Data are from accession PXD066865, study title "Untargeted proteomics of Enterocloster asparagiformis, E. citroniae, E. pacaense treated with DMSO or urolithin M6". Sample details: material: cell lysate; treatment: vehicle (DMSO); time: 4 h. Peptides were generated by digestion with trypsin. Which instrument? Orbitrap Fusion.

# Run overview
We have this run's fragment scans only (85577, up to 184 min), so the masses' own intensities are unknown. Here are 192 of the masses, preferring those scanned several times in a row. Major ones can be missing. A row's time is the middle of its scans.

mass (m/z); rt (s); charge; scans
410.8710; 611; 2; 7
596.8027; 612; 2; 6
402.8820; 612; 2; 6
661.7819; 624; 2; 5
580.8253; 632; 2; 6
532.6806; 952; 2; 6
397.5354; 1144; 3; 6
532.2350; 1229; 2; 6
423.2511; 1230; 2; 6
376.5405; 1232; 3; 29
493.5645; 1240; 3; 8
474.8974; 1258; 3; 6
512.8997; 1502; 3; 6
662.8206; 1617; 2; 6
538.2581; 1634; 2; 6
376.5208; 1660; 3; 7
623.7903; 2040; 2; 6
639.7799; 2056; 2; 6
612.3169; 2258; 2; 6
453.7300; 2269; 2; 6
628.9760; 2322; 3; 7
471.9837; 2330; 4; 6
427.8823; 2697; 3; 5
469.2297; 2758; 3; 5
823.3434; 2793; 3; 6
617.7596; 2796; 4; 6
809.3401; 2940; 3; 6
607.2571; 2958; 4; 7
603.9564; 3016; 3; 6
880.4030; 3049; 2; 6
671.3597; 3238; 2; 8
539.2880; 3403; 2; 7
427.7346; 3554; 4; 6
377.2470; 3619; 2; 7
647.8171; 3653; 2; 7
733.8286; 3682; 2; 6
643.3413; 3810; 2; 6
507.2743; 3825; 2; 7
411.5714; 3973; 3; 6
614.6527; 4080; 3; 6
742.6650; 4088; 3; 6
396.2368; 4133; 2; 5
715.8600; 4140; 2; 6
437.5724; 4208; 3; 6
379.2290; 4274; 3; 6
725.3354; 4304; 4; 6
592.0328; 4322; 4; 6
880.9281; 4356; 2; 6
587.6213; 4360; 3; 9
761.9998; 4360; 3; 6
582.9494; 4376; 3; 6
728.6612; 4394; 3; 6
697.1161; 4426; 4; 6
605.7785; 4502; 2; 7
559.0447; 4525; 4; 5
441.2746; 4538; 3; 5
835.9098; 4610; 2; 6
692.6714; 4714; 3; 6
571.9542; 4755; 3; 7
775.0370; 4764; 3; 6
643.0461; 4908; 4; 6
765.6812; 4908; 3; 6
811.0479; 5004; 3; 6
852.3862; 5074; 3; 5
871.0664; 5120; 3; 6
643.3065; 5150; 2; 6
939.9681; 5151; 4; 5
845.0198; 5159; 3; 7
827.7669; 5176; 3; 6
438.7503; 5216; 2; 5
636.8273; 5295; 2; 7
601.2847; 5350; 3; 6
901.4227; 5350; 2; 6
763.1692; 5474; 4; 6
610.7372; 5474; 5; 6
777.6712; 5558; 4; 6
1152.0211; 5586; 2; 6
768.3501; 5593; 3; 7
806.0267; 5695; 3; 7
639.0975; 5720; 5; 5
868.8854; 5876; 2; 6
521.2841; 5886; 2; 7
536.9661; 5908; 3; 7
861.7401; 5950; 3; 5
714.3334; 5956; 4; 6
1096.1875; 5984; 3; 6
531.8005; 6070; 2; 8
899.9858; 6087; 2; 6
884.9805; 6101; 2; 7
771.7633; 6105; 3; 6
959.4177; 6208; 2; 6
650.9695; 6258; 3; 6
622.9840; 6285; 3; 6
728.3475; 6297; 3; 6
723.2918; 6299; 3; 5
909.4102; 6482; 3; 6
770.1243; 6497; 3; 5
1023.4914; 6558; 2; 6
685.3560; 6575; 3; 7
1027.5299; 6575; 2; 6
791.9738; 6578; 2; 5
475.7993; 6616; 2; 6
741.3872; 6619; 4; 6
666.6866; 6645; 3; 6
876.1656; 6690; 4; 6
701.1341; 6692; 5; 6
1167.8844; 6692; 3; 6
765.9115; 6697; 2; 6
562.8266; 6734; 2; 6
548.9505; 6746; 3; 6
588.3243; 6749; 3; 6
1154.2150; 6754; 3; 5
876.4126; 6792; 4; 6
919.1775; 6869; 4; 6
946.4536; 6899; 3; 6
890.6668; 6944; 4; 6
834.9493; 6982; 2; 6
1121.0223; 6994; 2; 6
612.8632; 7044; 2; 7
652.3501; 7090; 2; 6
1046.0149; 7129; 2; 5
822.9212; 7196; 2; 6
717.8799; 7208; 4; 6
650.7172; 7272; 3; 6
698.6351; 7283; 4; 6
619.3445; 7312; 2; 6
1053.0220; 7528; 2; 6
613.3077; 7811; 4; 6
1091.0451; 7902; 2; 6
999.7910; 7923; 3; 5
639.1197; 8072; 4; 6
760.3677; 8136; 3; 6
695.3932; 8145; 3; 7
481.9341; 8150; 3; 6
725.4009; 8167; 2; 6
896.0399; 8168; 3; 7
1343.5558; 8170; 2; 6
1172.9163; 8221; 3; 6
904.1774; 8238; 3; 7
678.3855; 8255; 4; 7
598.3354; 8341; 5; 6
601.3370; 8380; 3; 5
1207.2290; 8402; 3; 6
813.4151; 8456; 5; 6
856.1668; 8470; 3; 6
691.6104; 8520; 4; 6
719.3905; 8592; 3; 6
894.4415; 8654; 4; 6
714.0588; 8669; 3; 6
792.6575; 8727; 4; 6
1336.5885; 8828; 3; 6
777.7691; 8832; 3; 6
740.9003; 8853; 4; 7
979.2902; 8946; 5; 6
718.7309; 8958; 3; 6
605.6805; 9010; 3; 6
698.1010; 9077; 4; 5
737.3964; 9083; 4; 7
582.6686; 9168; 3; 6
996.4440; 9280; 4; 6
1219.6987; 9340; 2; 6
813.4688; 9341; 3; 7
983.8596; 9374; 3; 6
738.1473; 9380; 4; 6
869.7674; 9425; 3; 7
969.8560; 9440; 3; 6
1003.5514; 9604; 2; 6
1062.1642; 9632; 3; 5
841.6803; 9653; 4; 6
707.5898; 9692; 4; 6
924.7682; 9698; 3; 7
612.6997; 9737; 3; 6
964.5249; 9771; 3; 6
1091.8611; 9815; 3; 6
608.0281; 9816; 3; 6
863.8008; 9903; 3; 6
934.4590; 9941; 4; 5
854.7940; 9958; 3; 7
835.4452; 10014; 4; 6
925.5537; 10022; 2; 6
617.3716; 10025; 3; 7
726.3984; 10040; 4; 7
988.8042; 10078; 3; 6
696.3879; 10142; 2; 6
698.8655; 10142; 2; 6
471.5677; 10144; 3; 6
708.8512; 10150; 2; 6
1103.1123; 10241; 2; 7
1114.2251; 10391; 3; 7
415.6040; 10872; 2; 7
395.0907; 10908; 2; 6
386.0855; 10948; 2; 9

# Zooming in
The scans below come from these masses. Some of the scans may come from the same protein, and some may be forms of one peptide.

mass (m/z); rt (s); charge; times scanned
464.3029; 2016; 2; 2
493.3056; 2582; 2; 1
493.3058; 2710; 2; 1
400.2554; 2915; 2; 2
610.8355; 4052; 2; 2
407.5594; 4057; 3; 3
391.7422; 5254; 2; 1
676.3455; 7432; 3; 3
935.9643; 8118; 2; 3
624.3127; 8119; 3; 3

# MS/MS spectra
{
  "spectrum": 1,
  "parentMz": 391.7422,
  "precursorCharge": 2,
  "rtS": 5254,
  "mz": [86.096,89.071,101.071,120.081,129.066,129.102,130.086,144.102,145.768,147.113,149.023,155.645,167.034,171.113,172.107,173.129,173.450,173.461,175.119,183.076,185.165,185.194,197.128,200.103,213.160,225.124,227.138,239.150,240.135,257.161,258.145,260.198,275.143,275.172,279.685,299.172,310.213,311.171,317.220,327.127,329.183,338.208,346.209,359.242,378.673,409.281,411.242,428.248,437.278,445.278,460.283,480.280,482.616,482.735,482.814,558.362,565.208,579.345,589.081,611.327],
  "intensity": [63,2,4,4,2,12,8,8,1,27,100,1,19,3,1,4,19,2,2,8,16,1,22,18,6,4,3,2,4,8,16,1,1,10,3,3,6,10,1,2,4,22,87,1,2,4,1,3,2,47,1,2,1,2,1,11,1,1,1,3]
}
Proposed sequence: [Gln->pyro-Glu]-QLLVAQK
Est. probability: 99%
Protein: 4-hydroxy-3-methylbut-2-enyl diphosphate reductase (ispH, A0A3E2VFB0, Enterocloster citroniae)
Ions assigned: 147.113 -> y1 | 275.172 -> y2 | 346.209 -> y3 | 445.278 -> y4 | 558.362 -> y5 | 279.685 -> y5(2+) | 225.124 -> b2 | 338.208 -> b3 | 437.278 -> b4 | 129.102 -> y1-H2O | 130.086 -> y1-NH3 | 257.161 -> y2-H2O | 258.145 -> y2-NH3 | 329.183 -> y3-NH3 | 428.248 -> y4-NH3 | 197.128 -> a2 | 310.213 -> a3 | 409.281 -> a4 | 171.113 -> internal VA | 172.107 -> internal AQ-CO | 185.165 -> internal LV-CO | 200.103 -> internal AQ | 213.160 -> internal LV | 299.172 -> internal VAQ | 86.096 -> immonium L/I | 101.071 -> immonium Q

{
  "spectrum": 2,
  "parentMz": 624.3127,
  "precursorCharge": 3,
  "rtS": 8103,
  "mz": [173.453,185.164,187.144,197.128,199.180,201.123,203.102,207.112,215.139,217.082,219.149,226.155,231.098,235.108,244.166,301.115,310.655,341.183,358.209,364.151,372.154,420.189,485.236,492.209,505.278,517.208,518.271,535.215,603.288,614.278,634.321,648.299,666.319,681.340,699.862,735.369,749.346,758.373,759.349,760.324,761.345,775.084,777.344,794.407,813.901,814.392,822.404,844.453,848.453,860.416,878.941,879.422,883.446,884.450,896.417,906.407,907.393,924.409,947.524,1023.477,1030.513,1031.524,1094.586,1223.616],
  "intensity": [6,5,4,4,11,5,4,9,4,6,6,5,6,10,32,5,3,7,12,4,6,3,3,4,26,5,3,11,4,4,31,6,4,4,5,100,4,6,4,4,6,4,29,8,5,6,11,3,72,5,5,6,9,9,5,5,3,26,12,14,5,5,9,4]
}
Proposed sequence: YAGQDIEFVITEFNPK
Est. probability: 99%
Protein: 4-hydroxy-3-methylbut-2-enyl diphosphate reductase (ispH, A0A3E2VFB0, Enterocloster citroniae)
Ions assigned: 244.166 -> y2 | 358.209 -> y3 | 505.278 -> y4 | 634.321 -> y5 | 735.369 -> y6 | 848.453 -> y7 | 947.524 -> y8 | 1094.586 -> y9 | 235.108 -> b2 | 420.189 -> b4 | 535.215 -> b5 | 648.299 -> b6 | 777.344 -> b7 | 924.409 -> b8 | 1023.477 -> b9 | 226.155 -> y2-H2O | 341.183 -> y3-NH3 | 517.208 -> b5-H2O | 760.324 -> b7-NH3 | 906.407 -> b8-H2O | 907.393 -> b8-NH3 | 207.112 -> a2 | 749.346 -> a7 | 896.417 -> a8 | 187.144 -> internal IT-CO | 197.128 -> internal IT-H2O | 203.102 -> internal TE-CO | 215.139 -> internal IT | 231.098 -> internal TE | 301.115 -> internal GQD | 372.154 -> internal AGQD | 492.209 -> internal TEFN

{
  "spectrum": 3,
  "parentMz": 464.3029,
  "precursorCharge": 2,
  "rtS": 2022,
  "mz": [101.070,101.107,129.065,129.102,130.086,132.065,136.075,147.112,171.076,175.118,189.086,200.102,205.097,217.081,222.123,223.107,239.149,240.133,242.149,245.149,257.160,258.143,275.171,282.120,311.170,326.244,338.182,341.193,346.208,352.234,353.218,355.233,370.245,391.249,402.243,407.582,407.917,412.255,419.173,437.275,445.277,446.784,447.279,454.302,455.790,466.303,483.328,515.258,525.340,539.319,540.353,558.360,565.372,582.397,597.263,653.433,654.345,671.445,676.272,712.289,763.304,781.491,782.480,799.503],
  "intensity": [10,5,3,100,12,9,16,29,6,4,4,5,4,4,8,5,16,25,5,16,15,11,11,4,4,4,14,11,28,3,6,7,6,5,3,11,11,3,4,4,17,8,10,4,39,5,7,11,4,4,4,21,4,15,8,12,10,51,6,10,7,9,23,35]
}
Compared with scan 1, this peptide measures about 145.12 Da heavier. The peaks in common include that scan's y1, y2, y3, y4 and y5. Moved by the same mass: that scan's b2 to 370.245 (b3 here), b3 to 483.328 (b4 here), b4 to 582.397 (b5 here).
Proposed sequence: KQLLVAQK
Est. probability: 99%
Protein: 4-hydroxy-3-methylbut-2-enyl diphosphate reductase (ispH, A0A3E2VFB0, Enterocloster citroniae)
Ions assigned: 147.112 -> y1 | 275.171 -> y2 | 346.208 -> y3 | 445.277 -> y4 | 558.360 -> y5 | 671.445 -> y6 | 799.503 -> y7 | 257.160 -> b2 | 370.245 -> b3 | 483.328 -> b4 | 582.397 -> b5 | 653.433 -> b6 | 781.491 -> b7 | 391.249 -> b7(2+) | 129.102 -> y1-H2O | 130.086 -> y1-NH3 | 258.143 -> y2-NH3 | 782.480 -> y7-NH3 | 239.149 -> b2-H2O | 240.133 -> b2-NH3 | 352.234 -> b3-H2O | 353.218 -> b3-NH3 | 466.303 -> b4-NH3 | 565.372 -> b5-NH3 | 101.107 -> a1 | 455.790 -> p-NH3(2+) | 200.102 -> internal AQ | 242.149 -> internal QL | 326.244 -> internal LLV | 355.233 -> internal QLL | 412.255 -> internal LVAQ | 454.302 -> internal QLLV | 101.070 -> immonium Q

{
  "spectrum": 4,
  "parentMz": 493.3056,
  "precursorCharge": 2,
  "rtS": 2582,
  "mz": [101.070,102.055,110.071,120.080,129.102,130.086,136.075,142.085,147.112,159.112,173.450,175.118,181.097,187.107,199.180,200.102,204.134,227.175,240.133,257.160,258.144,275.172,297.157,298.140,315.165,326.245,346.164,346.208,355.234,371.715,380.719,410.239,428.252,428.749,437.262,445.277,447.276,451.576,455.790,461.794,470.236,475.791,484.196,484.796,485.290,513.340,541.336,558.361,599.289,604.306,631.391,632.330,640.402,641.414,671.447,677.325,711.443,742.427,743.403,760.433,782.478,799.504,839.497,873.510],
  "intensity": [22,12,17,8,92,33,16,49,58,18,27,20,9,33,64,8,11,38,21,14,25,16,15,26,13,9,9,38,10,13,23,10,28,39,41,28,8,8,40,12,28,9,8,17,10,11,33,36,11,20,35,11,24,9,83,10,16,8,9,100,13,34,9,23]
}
Against scan 3, the neutral mass is about 58.01 Da heavier. The peaks in common include scan 3's y1, y2, y3, y4, y5, y6 and y7. Moved by the same mass: that scan's b2 to 315.165, b3 to 428.252, b4 to 541.336, b5 to 640.402, b6 to 711.443.
Proposed sequence: K[Carboxymethyl]QLLVAQK
Est. probability: 75%
Not ruled out: other - 25%
Protein: 4-hydroxy-3-methylbut-2-enyl diphosphate reductase (ispH, A0A3E2VFB0, Enterocloster citroniae), if the peptide is right
Ions assigned: 147.112 -> y1 | 275.172 -> y2 | 346.208 -> y3 | 445.277 -> y4 | 558.361 -> y5 | 671.447 -> y6 | 799.504 -> y7 | 315.165 -> b2 | 428.252 -> b3 | 541.336 -> b4 | 640.402 -> b5 | 711.443 -> b6 | 839.497 -> b7 | 129.102 -> y1-H2O | 130.086 -> y1-NH3 | 257.160 -> y2-H2O | 258.144 -> y2-NH3 | 782.478 -> y7-NH3 | 297.157 -> b2-H2O | 298.140 -> b2-NH3 | 410.239 -> b3-H2O | 159.112 -> a1 | 513.340 -> a4 | 484.796 -> p-NH3(2+) | 326.245 -> internal LLV | 355.234 -> internal QLL | 101.070 -> immonium Q

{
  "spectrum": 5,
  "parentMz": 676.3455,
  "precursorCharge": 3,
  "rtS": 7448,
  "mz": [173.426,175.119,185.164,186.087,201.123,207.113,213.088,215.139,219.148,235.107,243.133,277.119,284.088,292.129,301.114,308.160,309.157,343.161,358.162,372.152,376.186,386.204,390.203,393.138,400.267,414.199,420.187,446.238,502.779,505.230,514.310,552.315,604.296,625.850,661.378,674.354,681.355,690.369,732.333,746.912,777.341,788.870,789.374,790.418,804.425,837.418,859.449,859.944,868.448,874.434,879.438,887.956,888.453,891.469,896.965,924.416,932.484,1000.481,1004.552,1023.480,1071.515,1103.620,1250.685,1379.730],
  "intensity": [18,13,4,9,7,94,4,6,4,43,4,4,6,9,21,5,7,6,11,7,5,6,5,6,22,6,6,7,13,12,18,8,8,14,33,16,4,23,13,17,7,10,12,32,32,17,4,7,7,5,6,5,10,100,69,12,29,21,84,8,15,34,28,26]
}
Against scan 2, this peptide measures about 156.10 Da heavier. Shared peaks include scan 2's b2, b4, b7, b8 and b9. Shifted by that mass: scan 2's y2 to 400.267 (y3 here), y3 to 514.310 (y4 here), y4 to 661.378 (y5 here), y5 to 790.418 (y6 here), y6 to 891.469 (y7 here).
Proposed sequence: YAGQDIEFVITEFNPKR
Est. probability: 99%
Protein: 4-hydroxy-3-methylbut-2-enyl diphosphate reductase (ispH, A0A3E2VFB0, Enterocloster citroniae)
Ions assigned: 175.119 -> y1 | 400.267 -> y3 | 514.310 -> y4 | 661.378 -> y5 | 790.418 -> y6 | 891.469 -> y7 | 446.238 -> y7(2+) | 1004.552 -> y8 | 502.779 -> y8(2+) | 1103.620 -> y9 | 552.315 -> y9(2+) | 1250.685 -> y10 | 625.850 -> y10(2+) | 1379.730 -> y11 | 690.369 -> y11(2+) | 746.912 -> y12(2+) | 804.425 -> y13(2+) | 868.448 -> y14(2+) | 896.965 -> y15(2+) | 932.484 -> y16(2+) | 235.107 -> b2 | 292.129 -> b3 | 420.187 -> b4 | 777.341 -> b7 | 924.416 -> b8 | 1023.480 -> b9 | 874.434 -> y7-NH3 | 859.449 -> y14-H2O(2+) | 859.944 -> y14-NH3(2+) | 887.956 -> y15-H2O(2+) | 888.453 -> y15-NH3(2+) | 207.113 -> a2 | 186.087 -> internal GQ | 215.139 -> internal IT | 243.133 -> internal IE | 277.119 -> internal EF | 301.114 -> internal GQD | 358.162 -> internal DIE | 372.152 -> internal AGQD | 376.186 -> internal EFV | 390.203 -> internal IEF | 414.199 -> internal GQDI | 505.230 -> internal DIEF

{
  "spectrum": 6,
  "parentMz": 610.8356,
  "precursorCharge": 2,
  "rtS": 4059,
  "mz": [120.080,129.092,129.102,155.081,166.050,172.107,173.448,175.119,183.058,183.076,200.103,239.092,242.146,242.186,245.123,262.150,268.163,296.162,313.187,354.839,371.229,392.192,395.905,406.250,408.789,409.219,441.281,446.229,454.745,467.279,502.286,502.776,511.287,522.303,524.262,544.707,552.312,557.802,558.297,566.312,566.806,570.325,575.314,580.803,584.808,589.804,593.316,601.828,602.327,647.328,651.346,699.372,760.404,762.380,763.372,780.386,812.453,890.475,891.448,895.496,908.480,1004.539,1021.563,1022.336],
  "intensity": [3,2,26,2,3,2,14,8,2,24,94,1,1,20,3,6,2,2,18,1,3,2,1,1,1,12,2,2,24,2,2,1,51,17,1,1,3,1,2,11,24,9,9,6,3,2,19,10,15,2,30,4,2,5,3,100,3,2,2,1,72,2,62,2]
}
Proposed sequence: AQLKEELFSR
Est. probability: 99%
Protein: 4-hydroxy-3-methylbut-2-enyl diphosphate reductase (ispH, A0A3E2VFB0, Enterocloster citroniae)
Ions assigned: 175.119 -> y1 | 262.150 -> y2 | 409.219 -> y3 | 522.303 -> y4 | 651.346 -> y5 | 780.386 -> y6 | 908.480 -> y7 | 454.745 -> y7(2+) | 1021.563 -> y8 | 511.287 -> y8(2+) | 575.314 -> y9(2+) | 200.103 -> b2 | 313.187 -> b3 | 441.281 -> b4 | 570.325 -> b5 | 699.372 -> b6 | 812.453 -> b7 | 245.123 -> y2-NH3 | 392.192 -> y3-NH3 | 762.380 -> y6-H2O | 890.475 -> y7-H2O | 891.448 -> y7-NH3 | 446.229 -> y7-NH3(2+) | 1004.539 -> y8-NH3 | 502.286 -> y8-H2O(2+) | 502.776 -> y8-NH3(2+) | 566.312 -> y9-H2O(2+) | 566.806 -> y9-NH3(2+) | 183.076 -> b2-NH3 | 296.162 -> b3-NH3 | 552.312 -> b5-H2O | 172.107 -> a2 | 601.828 -> p-H2O(2+) | 602.327 -> p-NH3(2+) | 242.186 -> internal LK | 371.229 -> internal LKE | 120.080 -> immonium F

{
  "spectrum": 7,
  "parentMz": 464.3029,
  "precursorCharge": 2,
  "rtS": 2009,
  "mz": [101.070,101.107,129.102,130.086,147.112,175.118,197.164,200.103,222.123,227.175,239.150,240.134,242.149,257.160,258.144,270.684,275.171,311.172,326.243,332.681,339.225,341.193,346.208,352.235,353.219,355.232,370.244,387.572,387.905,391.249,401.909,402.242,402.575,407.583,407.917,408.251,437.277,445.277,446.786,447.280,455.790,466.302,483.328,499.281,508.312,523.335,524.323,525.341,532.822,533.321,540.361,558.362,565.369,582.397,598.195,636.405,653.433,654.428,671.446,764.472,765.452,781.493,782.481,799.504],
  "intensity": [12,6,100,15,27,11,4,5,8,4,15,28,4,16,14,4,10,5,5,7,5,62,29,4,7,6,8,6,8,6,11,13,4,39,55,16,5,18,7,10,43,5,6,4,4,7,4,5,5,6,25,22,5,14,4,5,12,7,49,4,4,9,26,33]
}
Same precursor as scan 3 and at about the same time. Shared peaks include that scan's b7(2+), y1, y2, y3, y4, y5, y6 and y7.
Proposed sequence: KQLLVAQK
Est. probability: 99%
Protein: 4-hydroxy-3-methylbut-2-enyl diphosphate reductase (ispH, A0A3E2VFB0, Enterocloster citroniae)
Ions assigned: 147.112 -> y1 | 275.171 -> y2 | 346.208 -> y3 | 445.277 -> y4 | 558.362 -> y5 | 671.446 -> y6 | 799.504 -> y7 | 257.160 -> b2 | 370.244 -> b3 | 483.328 -> b4 | 582.397 -> b5 | 653.433 -> b6 | 781.493 -> b7 | 391.249 -> b7(2+) | 129.102 -> y1-H2O | 130.086 -> y1-NH3 | 258.144 -> y2-NH3 | 782.481 -> y7-NH3 | 239.150 -> b2-H2O | 240.134 -> b2-NH3 | 352.235 -> b3-H2O | 353.219 -> b3-NH3 | 466.302 -> b4-NH3 | 565.369 -> b5-NH3 | 636.405 -> b6-NH3 | 764.472 -> b7-NH3 | 101.107 -> a1 | 455.790 -> p-NH3(2+) | 200.103 -> internal AQ | 227.175 -> internal LL | 242.149 -> internal QL | 326.243 -> internal LLV | 355.232 -> internal QLL | 101.070 -> immonium Q

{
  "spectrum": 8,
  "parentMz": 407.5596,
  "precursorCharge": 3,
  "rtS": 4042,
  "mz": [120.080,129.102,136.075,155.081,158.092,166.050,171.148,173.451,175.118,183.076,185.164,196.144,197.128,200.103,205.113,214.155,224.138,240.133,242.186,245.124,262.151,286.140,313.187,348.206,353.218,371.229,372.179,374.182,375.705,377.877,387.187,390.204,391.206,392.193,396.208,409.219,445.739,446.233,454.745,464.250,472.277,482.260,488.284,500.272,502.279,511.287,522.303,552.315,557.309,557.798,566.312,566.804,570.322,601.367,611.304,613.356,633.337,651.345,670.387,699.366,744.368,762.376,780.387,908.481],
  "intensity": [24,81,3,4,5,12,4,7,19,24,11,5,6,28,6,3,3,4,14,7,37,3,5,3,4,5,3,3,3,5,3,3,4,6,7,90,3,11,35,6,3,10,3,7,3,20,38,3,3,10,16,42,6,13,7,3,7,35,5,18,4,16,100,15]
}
Same neutral mass as scan 6, in a different charge state and at about the same time. Recurring here: that scan's y2, y3, y4, y5, y6, y7, y7(2+) and y8(2+).
Proposed sequence: AQLKEELFSR
Est. probability: 99%
Protein: 4-hydroxy-3-methylbut-2-enyl diphosphate reductase (ispH, A0A3E2VFB0, Enterocloster citroniae)
Ions assigned: 175.118 -> y1 | 262.151 -> y2 | 409.219 -> y3 | 205.113 -> y3(2+) | 522.303 -> y4 | 651.345 -> y5 | 780.387 -> y6 | 908.481 -> y7 | 454.745 -> y7(2+) | 511.287 -> y8(2+) | 200.103 -> b2 | 313.187 -> b3 | 570.322 -> b5 | 699.366 -> b6 | 158.092 -> y1-NH3 | 245.124 -> y2-NH3 | 391.206 -> y3-H2O | 392.193 -> y3-NH3 | 633.337 -> y5-H2O | 762.376 -> y6-H2O | 445.739 -> y7-H2O(2+) | 446.233 -> y7-NH3(2+) | 502.279 -> y8-H2O(2+) | 566.312 -> y9-H2O(2+) | 566.804 -> y9-NH3(2+) | 183.076 -> b2-NH3 | 552.315 -> b5-H2O | 242.186 -> internal LK | 353.218 -> internal LKE-H2O | 371.229 -> internal LKE | 387.187 -> internal KEE | 390.204 -> internal ELF | 500.272 -> internal LKEE | 120.080 -> immonium F

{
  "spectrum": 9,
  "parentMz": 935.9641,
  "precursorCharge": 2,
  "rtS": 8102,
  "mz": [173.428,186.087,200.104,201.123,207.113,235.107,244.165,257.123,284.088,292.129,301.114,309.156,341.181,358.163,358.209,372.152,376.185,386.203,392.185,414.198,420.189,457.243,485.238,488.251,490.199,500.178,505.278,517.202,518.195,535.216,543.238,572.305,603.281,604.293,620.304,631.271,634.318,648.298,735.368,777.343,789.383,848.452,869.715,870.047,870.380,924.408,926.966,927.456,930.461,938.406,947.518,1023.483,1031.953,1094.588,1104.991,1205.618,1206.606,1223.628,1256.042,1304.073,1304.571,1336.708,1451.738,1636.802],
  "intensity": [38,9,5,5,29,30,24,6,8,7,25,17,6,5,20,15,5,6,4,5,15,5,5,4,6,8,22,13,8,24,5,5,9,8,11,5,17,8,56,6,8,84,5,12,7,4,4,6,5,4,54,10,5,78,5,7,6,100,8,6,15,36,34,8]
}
The same neutral mass as scan 2, at another charge and at about the same time. The peaks in common include scan 2's y2, y3, y4, y5, y6, y7, y8 and y9.
Proposed sequence: YAGQDIEFVITEFNPK
Est. probability: 99%
Protein: 4-hydroxy-3-methylbut-2-enyl diphosphate reductase (ispH, A0A3E2VFB0, Enterocloster citroniae)
Ions assigned: 244.165 -> y2 | 358.209 -> y3 | 505.278 -> y4 | 634.318 -> y5 | 735.368 -> y6 | 848.452 -> y7 | 947.518 -> y8 | 1094.588 -> y9 | 1223.628 -> y10 | 1336.708 -> y11 | 1451.738 -> y12 | 235.107 -> b2 | 292.129 -> b3 | 420.189 -> b4 | 535.216 -> b5 | 648.298 -> b6 | 777.343 -> b7 | 924.408 -> b8 | 1023.483 -> b9 | 341.181 -> y3-NH3 | 488.251 -> y4-NH3 | 1205.618 -> y10-H2O | 1206.606 -> y10-NH3 | 517.202 -> b5-H2O | 631.271 -> b6-NH3 | 207.113 -> a2 | 620.304 -> a6 | 926.966 -> p-H2O(2+) | 927.456 -> p-NH3(2+) | 186.087 -> internal GQ | 257.123 -> internal AGQ | 301.114 -> internal GQD | 358.163 -> internal DIE | 372.152 -> internal AGQD | 376.185 -> internal EFV | 414.198 -> internal GQDI

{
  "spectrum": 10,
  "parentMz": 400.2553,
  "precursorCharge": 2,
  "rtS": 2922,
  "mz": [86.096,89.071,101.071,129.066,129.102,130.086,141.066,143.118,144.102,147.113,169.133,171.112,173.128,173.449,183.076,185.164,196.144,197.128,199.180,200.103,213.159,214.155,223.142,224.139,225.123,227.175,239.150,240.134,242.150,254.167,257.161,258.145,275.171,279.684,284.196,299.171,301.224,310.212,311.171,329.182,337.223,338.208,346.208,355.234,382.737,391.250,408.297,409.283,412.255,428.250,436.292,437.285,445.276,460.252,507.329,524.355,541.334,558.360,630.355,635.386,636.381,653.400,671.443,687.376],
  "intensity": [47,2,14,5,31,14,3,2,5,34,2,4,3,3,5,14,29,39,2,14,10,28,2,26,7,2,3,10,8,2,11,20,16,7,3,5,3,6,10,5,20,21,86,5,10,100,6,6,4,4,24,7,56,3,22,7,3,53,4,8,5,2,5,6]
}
Compared with scan 1, the neutral mass is about 17.03 Da heavier. Recurring here: that scan's y1, y2, y3, y4, y5 and y5(2+). Moved by the same mass: scan 1's b2 to 242.150, b3 to 355.234.
Proposed sequence: QLLVAQK
Est. probability: 99%
Protein: 4-hydroxy-3-methylbut-2-enyl diphosphate reductase (ispH, A0A3E2VFB0, Enterocloster citroniae)
Ions assigned: 147.113 -> y1 | 275.171 -> y2 | 346.208 -> y3 | 445.276 -> y4 | 223.142 -> y4(2+) | 558.360 -> y5 | 279.684 -> y5(2+) | 671.443 -> y6 | 242.150 -> b2 | 355.234 -> b3 | 653.400 -> b6 | 129.102 -> y1-H2O | 130.086 -> y1-NH3 | 257.161 -> y2-H2O | 258.145 -> y2-NH3 | 329.182 -> y3-NH3 | 428.250 -> y4-NH3 | 541.334 -> y5-NH3 | 224.139 -> b2-H2O | 225.123 -> b2-NH3 | 337.223 -> b3-H2O | 338.208 -> b3-NH3 | 436.292 -> b4-H2O | 507.329 -> b5-H2O | 635.386 -> b6-H2O | 101.071 -> a1 | 214.155 -> a2 | 391.250 -> p-H2O(2+) | 143.118 -> internal VA-CO | 171.112 -> internal VA | 185.164 -> internal LV-CO | 199.180 -> internal LL-CO | 200.103 -> internal AQ | 213.159 -> internal LV | 227.175 -> internal LL | 284.196 -> internal LVA | 299.171 -> internal VAQ | 412.255 -> internal LVAQ | 86.096 -> immonium L/I

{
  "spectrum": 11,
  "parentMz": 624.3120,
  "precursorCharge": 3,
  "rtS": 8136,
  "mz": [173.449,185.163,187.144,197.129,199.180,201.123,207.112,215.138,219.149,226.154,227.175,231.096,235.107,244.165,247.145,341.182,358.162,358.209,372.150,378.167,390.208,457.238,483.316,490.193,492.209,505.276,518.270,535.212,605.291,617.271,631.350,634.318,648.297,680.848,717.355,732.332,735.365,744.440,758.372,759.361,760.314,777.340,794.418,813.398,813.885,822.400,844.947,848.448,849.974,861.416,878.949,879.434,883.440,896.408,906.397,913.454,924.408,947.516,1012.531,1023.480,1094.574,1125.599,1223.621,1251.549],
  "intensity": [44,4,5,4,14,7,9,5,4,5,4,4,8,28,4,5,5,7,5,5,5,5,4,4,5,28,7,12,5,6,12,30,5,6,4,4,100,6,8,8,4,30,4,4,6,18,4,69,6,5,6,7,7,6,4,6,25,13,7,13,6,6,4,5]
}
The same neutral mass as scan 9, at another charge. The peaks in common include that scan's y2, y3, y4, y5, y6, y7, y8 and y10.
Proposed sequence: YAGQDIEFVITEFNPK
Est. probability: 99%
Protein: 4-hydroxy-3-methylbut-2-enyl diphosphate reductase (ispH, A0A3E2VFB0, Enterocloster citroniae)
Ions assigned: 244.165 -> y2 | 358.209 -> y3 | 505.276 -> y4 | 634.318 -> y5 | 735.365 -> y6 | 848.448 -> y7 | 947.516 -> y8 | 1223.621 -> y10 | 235.107 -> b2 | 535.212 -> b5 | 648.297 -> b6 | 777.340 -> b7 | 924.408 -> b8 | 1023.480 -> b9 | 226.154 -> y2-H2O | 341.182 -> y3-NH3 | 717.355 -> y6-H2O | 760.314 -> b7-NH3 | 906.397 -> b8-H2O | 207.112 -> a2 | 896.408 -> a8 | 187.144 -> internal IT-CO | 197.129 -> internal IT-H2O | 215.138 -> internal IT | 219.149 -> internal FV-CO | 231.096 -> internal TE | 247.145 -> internal FV | 358.162 -> internal DIE | 372.150 -> internal AGQD | 378.167 -> internal TEF | 492.209 -> internal TEFN

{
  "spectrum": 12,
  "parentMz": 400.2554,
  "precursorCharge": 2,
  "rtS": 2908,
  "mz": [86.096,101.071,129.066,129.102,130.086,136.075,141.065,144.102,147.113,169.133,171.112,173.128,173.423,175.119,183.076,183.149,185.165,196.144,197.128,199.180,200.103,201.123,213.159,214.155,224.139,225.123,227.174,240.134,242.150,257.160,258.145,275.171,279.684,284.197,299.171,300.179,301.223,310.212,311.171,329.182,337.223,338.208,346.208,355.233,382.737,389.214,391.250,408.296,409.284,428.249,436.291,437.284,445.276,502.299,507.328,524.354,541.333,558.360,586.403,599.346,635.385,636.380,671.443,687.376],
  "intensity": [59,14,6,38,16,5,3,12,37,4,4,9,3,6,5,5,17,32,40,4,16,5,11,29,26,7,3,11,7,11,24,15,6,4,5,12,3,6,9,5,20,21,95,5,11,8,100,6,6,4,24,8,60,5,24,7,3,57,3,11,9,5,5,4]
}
Same precursor as scan 10 and at about the same time. Shared peaks include that scan's b3, y1, y2, y3, y4, y5, y5(2+) and y6.
Proposed sequence: QLLVAQK
Est. probability: 99%
Protein: 4-hydroxy-3-methylbut-2-enyl diphosphate reductase (ispH, A0A3E2VFB0, Enterocloster citroniae)
Ions assigned: 147.113 -> y1 | 275.171 -> y2 | 346.208 -> y3 | 445.276 -> y4 | 558.360 -> y5 | 279.684 -> y5(2+) | 671.443 -> y6 | 242.150 -> b2 | 355.233 -> b3 | 129.102 -> y1-H2O | 130.086 -> y1-NH3 | 257.160 -> y2-H2O | 258.145 -> y2-NH3 | 329.182 -> y3-NH3 | 428.249 -> y4-NH3 | 541.333 -> y5-NH3 | 224.139 -> b2-H2O | 225.123 -> b2-NH3 | 337.223 -> b3-H2O | 338.208 -> b3-NH3 | 436.291 -> b4-H2O | 507.328 -> b5-H2O | 635.385 -> b6-H2O | 101.071 -> a1 | 214.155 -> a2 | 391.250 -> p-H2O(2+) | 171.112 -> internal VA | 185.165 -> internal LV-CO | 199.180 -> internal LL-CO | 200.103 -> internal AQ | 213.159 -> internal LV | 227.174 -> internal LL | 284.197 -> internal LVA | 299.171 -> internal VAQ | 86.096 -> immonium L/I

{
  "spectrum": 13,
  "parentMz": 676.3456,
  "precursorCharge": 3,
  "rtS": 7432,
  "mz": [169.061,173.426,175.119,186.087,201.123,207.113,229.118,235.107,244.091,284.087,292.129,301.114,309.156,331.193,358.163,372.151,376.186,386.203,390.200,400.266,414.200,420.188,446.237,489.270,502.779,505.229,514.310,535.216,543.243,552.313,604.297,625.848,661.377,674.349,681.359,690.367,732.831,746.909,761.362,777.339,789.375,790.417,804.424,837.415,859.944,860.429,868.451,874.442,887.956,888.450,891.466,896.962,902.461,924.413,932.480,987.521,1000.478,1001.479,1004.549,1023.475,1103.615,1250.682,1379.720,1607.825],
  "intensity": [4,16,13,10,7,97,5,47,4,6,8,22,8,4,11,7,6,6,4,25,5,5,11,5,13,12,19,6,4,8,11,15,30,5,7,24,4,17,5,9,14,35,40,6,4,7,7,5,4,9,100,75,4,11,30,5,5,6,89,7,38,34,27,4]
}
The same precursor as scan 5 and at about the same time. The peaks in common include scan 5's y10(2+), y11, y11(2+), y12(2+), y13(2+), y14(2+), y15(2+) and y16(2+).
Proposed sequence: YAGQDIEFVITEFNPKR
Est. probability: 99%
Protein: 4-hydroxy-3-methylbut-2-enyl diphosphate reductase (ispH, A0A3E2VFB0, Enterocloster citroniae)
Ions assigned: 175.119 -> y1 | 400.266 -> y3 | 514.310 -> y4 | 661.377 -> y5 | 331.193 -> y5(2+) | 790.417 -> y6 | 891.466 -> y7 | 446.237 -> y7(2+) | 1004.549 -> y8 | 502.779 -> y8(2+) | 1103.615 -> y9 | 552.313 -> y9(2+) | 1250.682 -> y10 | 625.848 -> y10(2+) | 1379.720 -> y11 | 690.367 -> y11(2+) | 746.909 -> y12(2+) | 1607.825 -> y13 | 804.424 -> y13(2+) | 868.451 -> y14(2+) | 896.962 -> y15(2+) | 932.480 -> y16(2+) | 235.107 -> b2 | 292.129 -> b3 | 420.188 -> b4 | 535.216 -> b5 | 777.339 -> b7 | 924.413 -> b8 | 1023.475 -> b9 | 874.442 -> y7-NH3 | 987.521 -> y8-NH3 | 681.359 -> y11-H2O(2+) | 859.944 -> y14-NH3(2+) | 887.956 -> y15-H2O(2+) | 888.450 -> y15-NH3(2+) | 207.113 -> a2 | 186.087 -> internal GQ | 201.123 -> internal DI-CO | 229.118 -> internal DI | 244.091 -> internal QD | 301.114 -> internal GQD | 358.163 -> internal DIE | 372.151 -> internal AGQD | 376.186 -> internal EFV | 390.200 -> internal IEF | 414.200 -> internal GQDI | 489.270 -> internal IEFV | 505.229 -> internal DIEF

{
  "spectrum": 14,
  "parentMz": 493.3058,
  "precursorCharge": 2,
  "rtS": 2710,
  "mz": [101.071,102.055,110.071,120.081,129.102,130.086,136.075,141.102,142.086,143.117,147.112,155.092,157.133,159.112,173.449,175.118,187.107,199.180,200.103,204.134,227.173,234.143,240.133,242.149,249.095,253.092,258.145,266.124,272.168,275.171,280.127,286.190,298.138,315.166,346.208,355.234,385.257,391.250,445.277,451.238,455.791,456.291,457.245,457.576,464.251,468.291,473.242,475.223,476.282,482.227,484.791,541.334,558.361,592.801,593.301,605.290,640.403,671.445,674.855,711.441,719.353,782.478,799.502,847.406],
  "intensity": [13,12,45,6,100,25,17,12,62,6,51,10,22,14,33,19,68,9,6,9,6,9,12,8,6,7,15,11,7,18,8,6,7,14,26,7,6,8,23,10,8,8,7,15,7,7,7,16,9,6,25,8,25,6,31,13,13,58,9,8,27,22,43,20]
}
Relative to scan 3, the neutral mass is about 58.01 Da heavier. Shared peaks include that scan's y1, y2, y3, y4, y5, y6 and y7. Shifted by that mass: that scan's b2 to 315.166, b4 to 541.334, b5 to 640.403, b6 to 711.441.
Proposed sequence: K[Carboxymethyl]QLLVAQK
Est. probability: 75%
Not ruled out: other - 25%
Protein: 4-hydroxy-3-methylbut-2-enyl diphosphate reductase (ispH, A0A3E2VFB0, Enterocloster citroniae), if the peptide is right
Ions assigned: 147.112 -> y1 | 275.171 -> y2 | 346.208 -> y3 | 445.277 -> y4 | 558.361 -> y5 | 671.445 -> y6 | 799.502 -> y7 | 315.166 -> b2 | 541.334 -> b4 | 640.403 -> b5 | 711.441 -> b6 | 129.102 -> y1-H2O | 130.086 -> y1-NH3 | 258.145 -> y2-NH3 | 782.478 -> y7-NH3 | 298.138 -> b2-NH3 | 159.112 -> a1 | 484.791 -> p-NH3(2+) | 355.234 -> internal QLL | 101.071 -> immonium Q

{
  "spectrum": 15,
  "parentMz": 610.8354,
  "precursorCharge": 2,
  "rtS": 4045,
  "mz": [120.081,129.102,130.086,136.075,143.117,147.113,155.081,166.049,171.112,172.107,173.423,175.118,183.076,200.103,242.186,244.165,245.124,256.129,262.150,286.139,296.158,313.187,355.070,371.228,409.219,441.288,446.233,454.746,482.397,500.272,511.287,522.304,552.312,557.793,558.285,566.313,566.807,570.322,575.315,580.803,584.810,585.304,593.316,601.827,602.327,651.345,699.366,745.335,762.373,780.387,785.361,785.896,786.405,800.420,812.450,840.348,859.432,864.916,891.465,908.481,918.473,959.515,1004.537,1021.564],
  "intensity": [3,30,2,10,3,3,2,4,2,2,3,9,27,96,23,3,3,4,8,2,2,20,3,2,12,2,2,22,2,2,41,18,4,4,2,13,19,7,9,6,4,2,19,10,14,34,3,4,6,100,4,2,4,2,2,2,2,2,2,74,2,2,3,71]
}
Same precursor as scan 6 and at about the same time. Shared peaks include that scan's y4, y5, y6, y7, y7(2+), y8, y8(2+) and y9(2+).
Proposed sequence: AQLKEELFSR
Est. probability: 99%
Protein: 4-hydroxy-3-methylbut-2-enyl diphosphate reductase (ispH, A0A3E2VFB0, Enterocloster citroniae)
Ions assigned: 175.118 -> y1 | 262.150 -> y2 | 409.219 -> y3 | 522.304 -> y4 | 651.345 -> y5 | 780.387 -> y6 | 908.481 -> y7 | 454.746 -> y7(2+) | 1021.564 -> y8 | 511.287 -> y8(2+) | 575.315 -> y9(2+) | 200.103 -> b2 | 313.187 -> b3 | 570.322 -> b5 | 699.366 -> b6 | 812.450 -> b7 | 959.515 -> b8 | 245.124 -> y2-NH3 | 762.373 -> y6-H2O | 446.233 -> y7-NH3(2+) | 1004.537 -> y8-NH3 | 566.313 -> y9-H2O(2+) | 566.807 -> y9-NH3(2+) | 183.076 -> b2-NH3 | 296.158 -> b3-NH3 | 552.312 -> b5-H2O | 172.107 -> a2 | 601.827 -> p-H2O(2+) | 602.327 -> p-NH3(2+) | 242.186 -> internal LK | 371.228 -> internal LKE | 500.272 -> internal LKEE | 120.081 -> immonium F

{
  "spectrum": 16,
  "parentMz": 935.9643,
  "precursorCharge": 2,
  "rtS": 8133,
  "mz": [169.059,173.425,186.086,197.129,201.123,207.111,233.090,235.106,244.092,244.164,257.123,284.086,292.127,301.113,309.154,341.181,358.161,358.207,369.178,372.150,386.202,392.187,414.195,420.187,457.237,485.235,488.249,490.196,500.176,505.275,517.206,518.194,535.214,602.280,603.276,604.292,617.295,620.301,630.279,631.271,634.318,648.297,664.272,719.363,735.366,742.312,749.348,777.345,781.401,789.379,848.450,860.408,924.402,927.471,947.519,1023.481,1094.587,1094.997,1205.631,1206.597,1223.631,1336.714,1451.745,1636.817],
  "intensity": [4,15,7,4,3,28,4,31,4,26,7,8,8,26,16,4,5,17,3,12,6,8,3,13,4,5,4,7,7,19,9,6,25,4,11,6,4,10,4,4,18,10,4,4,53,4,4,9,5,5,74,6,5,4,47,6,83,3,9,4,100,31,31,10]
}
Same neutral mass as scan 11, at another charge and at about the same time. The peaks in common include that scan's y2, y3, y4, y5, y6, y7, y8 and y10.
Proposed sequence: YAGQDIEFVITEFNPK
Est. probability: 99%
Protein: 4-hydroxy-3-methylbut-2-enyl diphosphate reductase (ispH, A0A3E2VFB0, Enterocloster citroniae)
Ions assigned: 244.164 -> y2 | 358.207 -> y3 | 505.275 -> y4 | 634.318 -> y5 | 735.366 -> y6 | 848.450 -> y7 | 947.519 -> y8 | 1094.587 -> y9 | 1223.631 -> y10 | 1336.714 -> y11 | 1451.745 -> y12 | 1636.817 -> y14 | 235.106 -> b2 | 292.127 -> b3 | 420.187 -> b4 | 535.214 -> b5 | 648.297 -> b6 | 777.345 -> b7 | 924.402 -> b8 | 1023.481 -> b9 | 341.181 -> y3-NH3 | 488.249 -> y4-NH3 | 617.295 -> y5-NH3 | 1206.597 -> y10-NH3 | 781.401 -> y13-H2O(2+) | 517.206 -> b5-H2O | 631.271 -> b6-NH3 | 207.111 -> a2 | 620.301 -> a6 | 749.348 -> a7 | 186.086 -> internal GQ | 244.092 -> internal QD | 257.123 -> internal AGQ | 301.113 -> internal GQD | 358.161 -> internal DIE | 372.150 -> internal AGQD | 414.195 -> internal GQDI

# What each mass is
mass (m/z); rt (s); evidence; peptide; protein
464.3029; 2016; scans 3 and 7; KQLLVAQK; ispH
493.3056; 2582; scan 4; K[Carboxymethyl]QLLVAQK (uncertain); ispH, if the peptide is right
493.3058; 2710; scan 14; K[Carboxymethyl]QLLVAQK (uncertain); ispH, if the peptide is right
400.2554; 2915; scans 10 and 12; QLLVAQK; ispH
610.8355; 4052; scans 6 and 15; AQLKEELFSR; ispH
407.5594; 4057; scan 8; AQLKEELFSR; ispH
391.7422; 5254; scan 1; [Gln->pyro-Glu]-QLLVAQK; ispH
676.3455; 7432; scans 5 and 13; YAGQDIEFVITEFNPKR; ispH
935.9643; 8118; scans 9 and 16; YAGQDIEFVITEFNPK; ispH
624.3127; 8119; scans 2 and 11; YAGQDIEFVITEFNPK; ispH

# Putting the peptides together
- Scans 1, 2, 3, 5, 6, 7, 8, 9, 10, 11, 12, 13, 15 and 16: 5 peptides of 4-hydroxy-3-methylbut-2-enyl diphosphate reductase (ispH, A0A3E2VFB0, Enterocloster citroniae). These scans cover residues 440-456 and 464-481 of its 663 residues. Scans 4 and 14 may belong here too.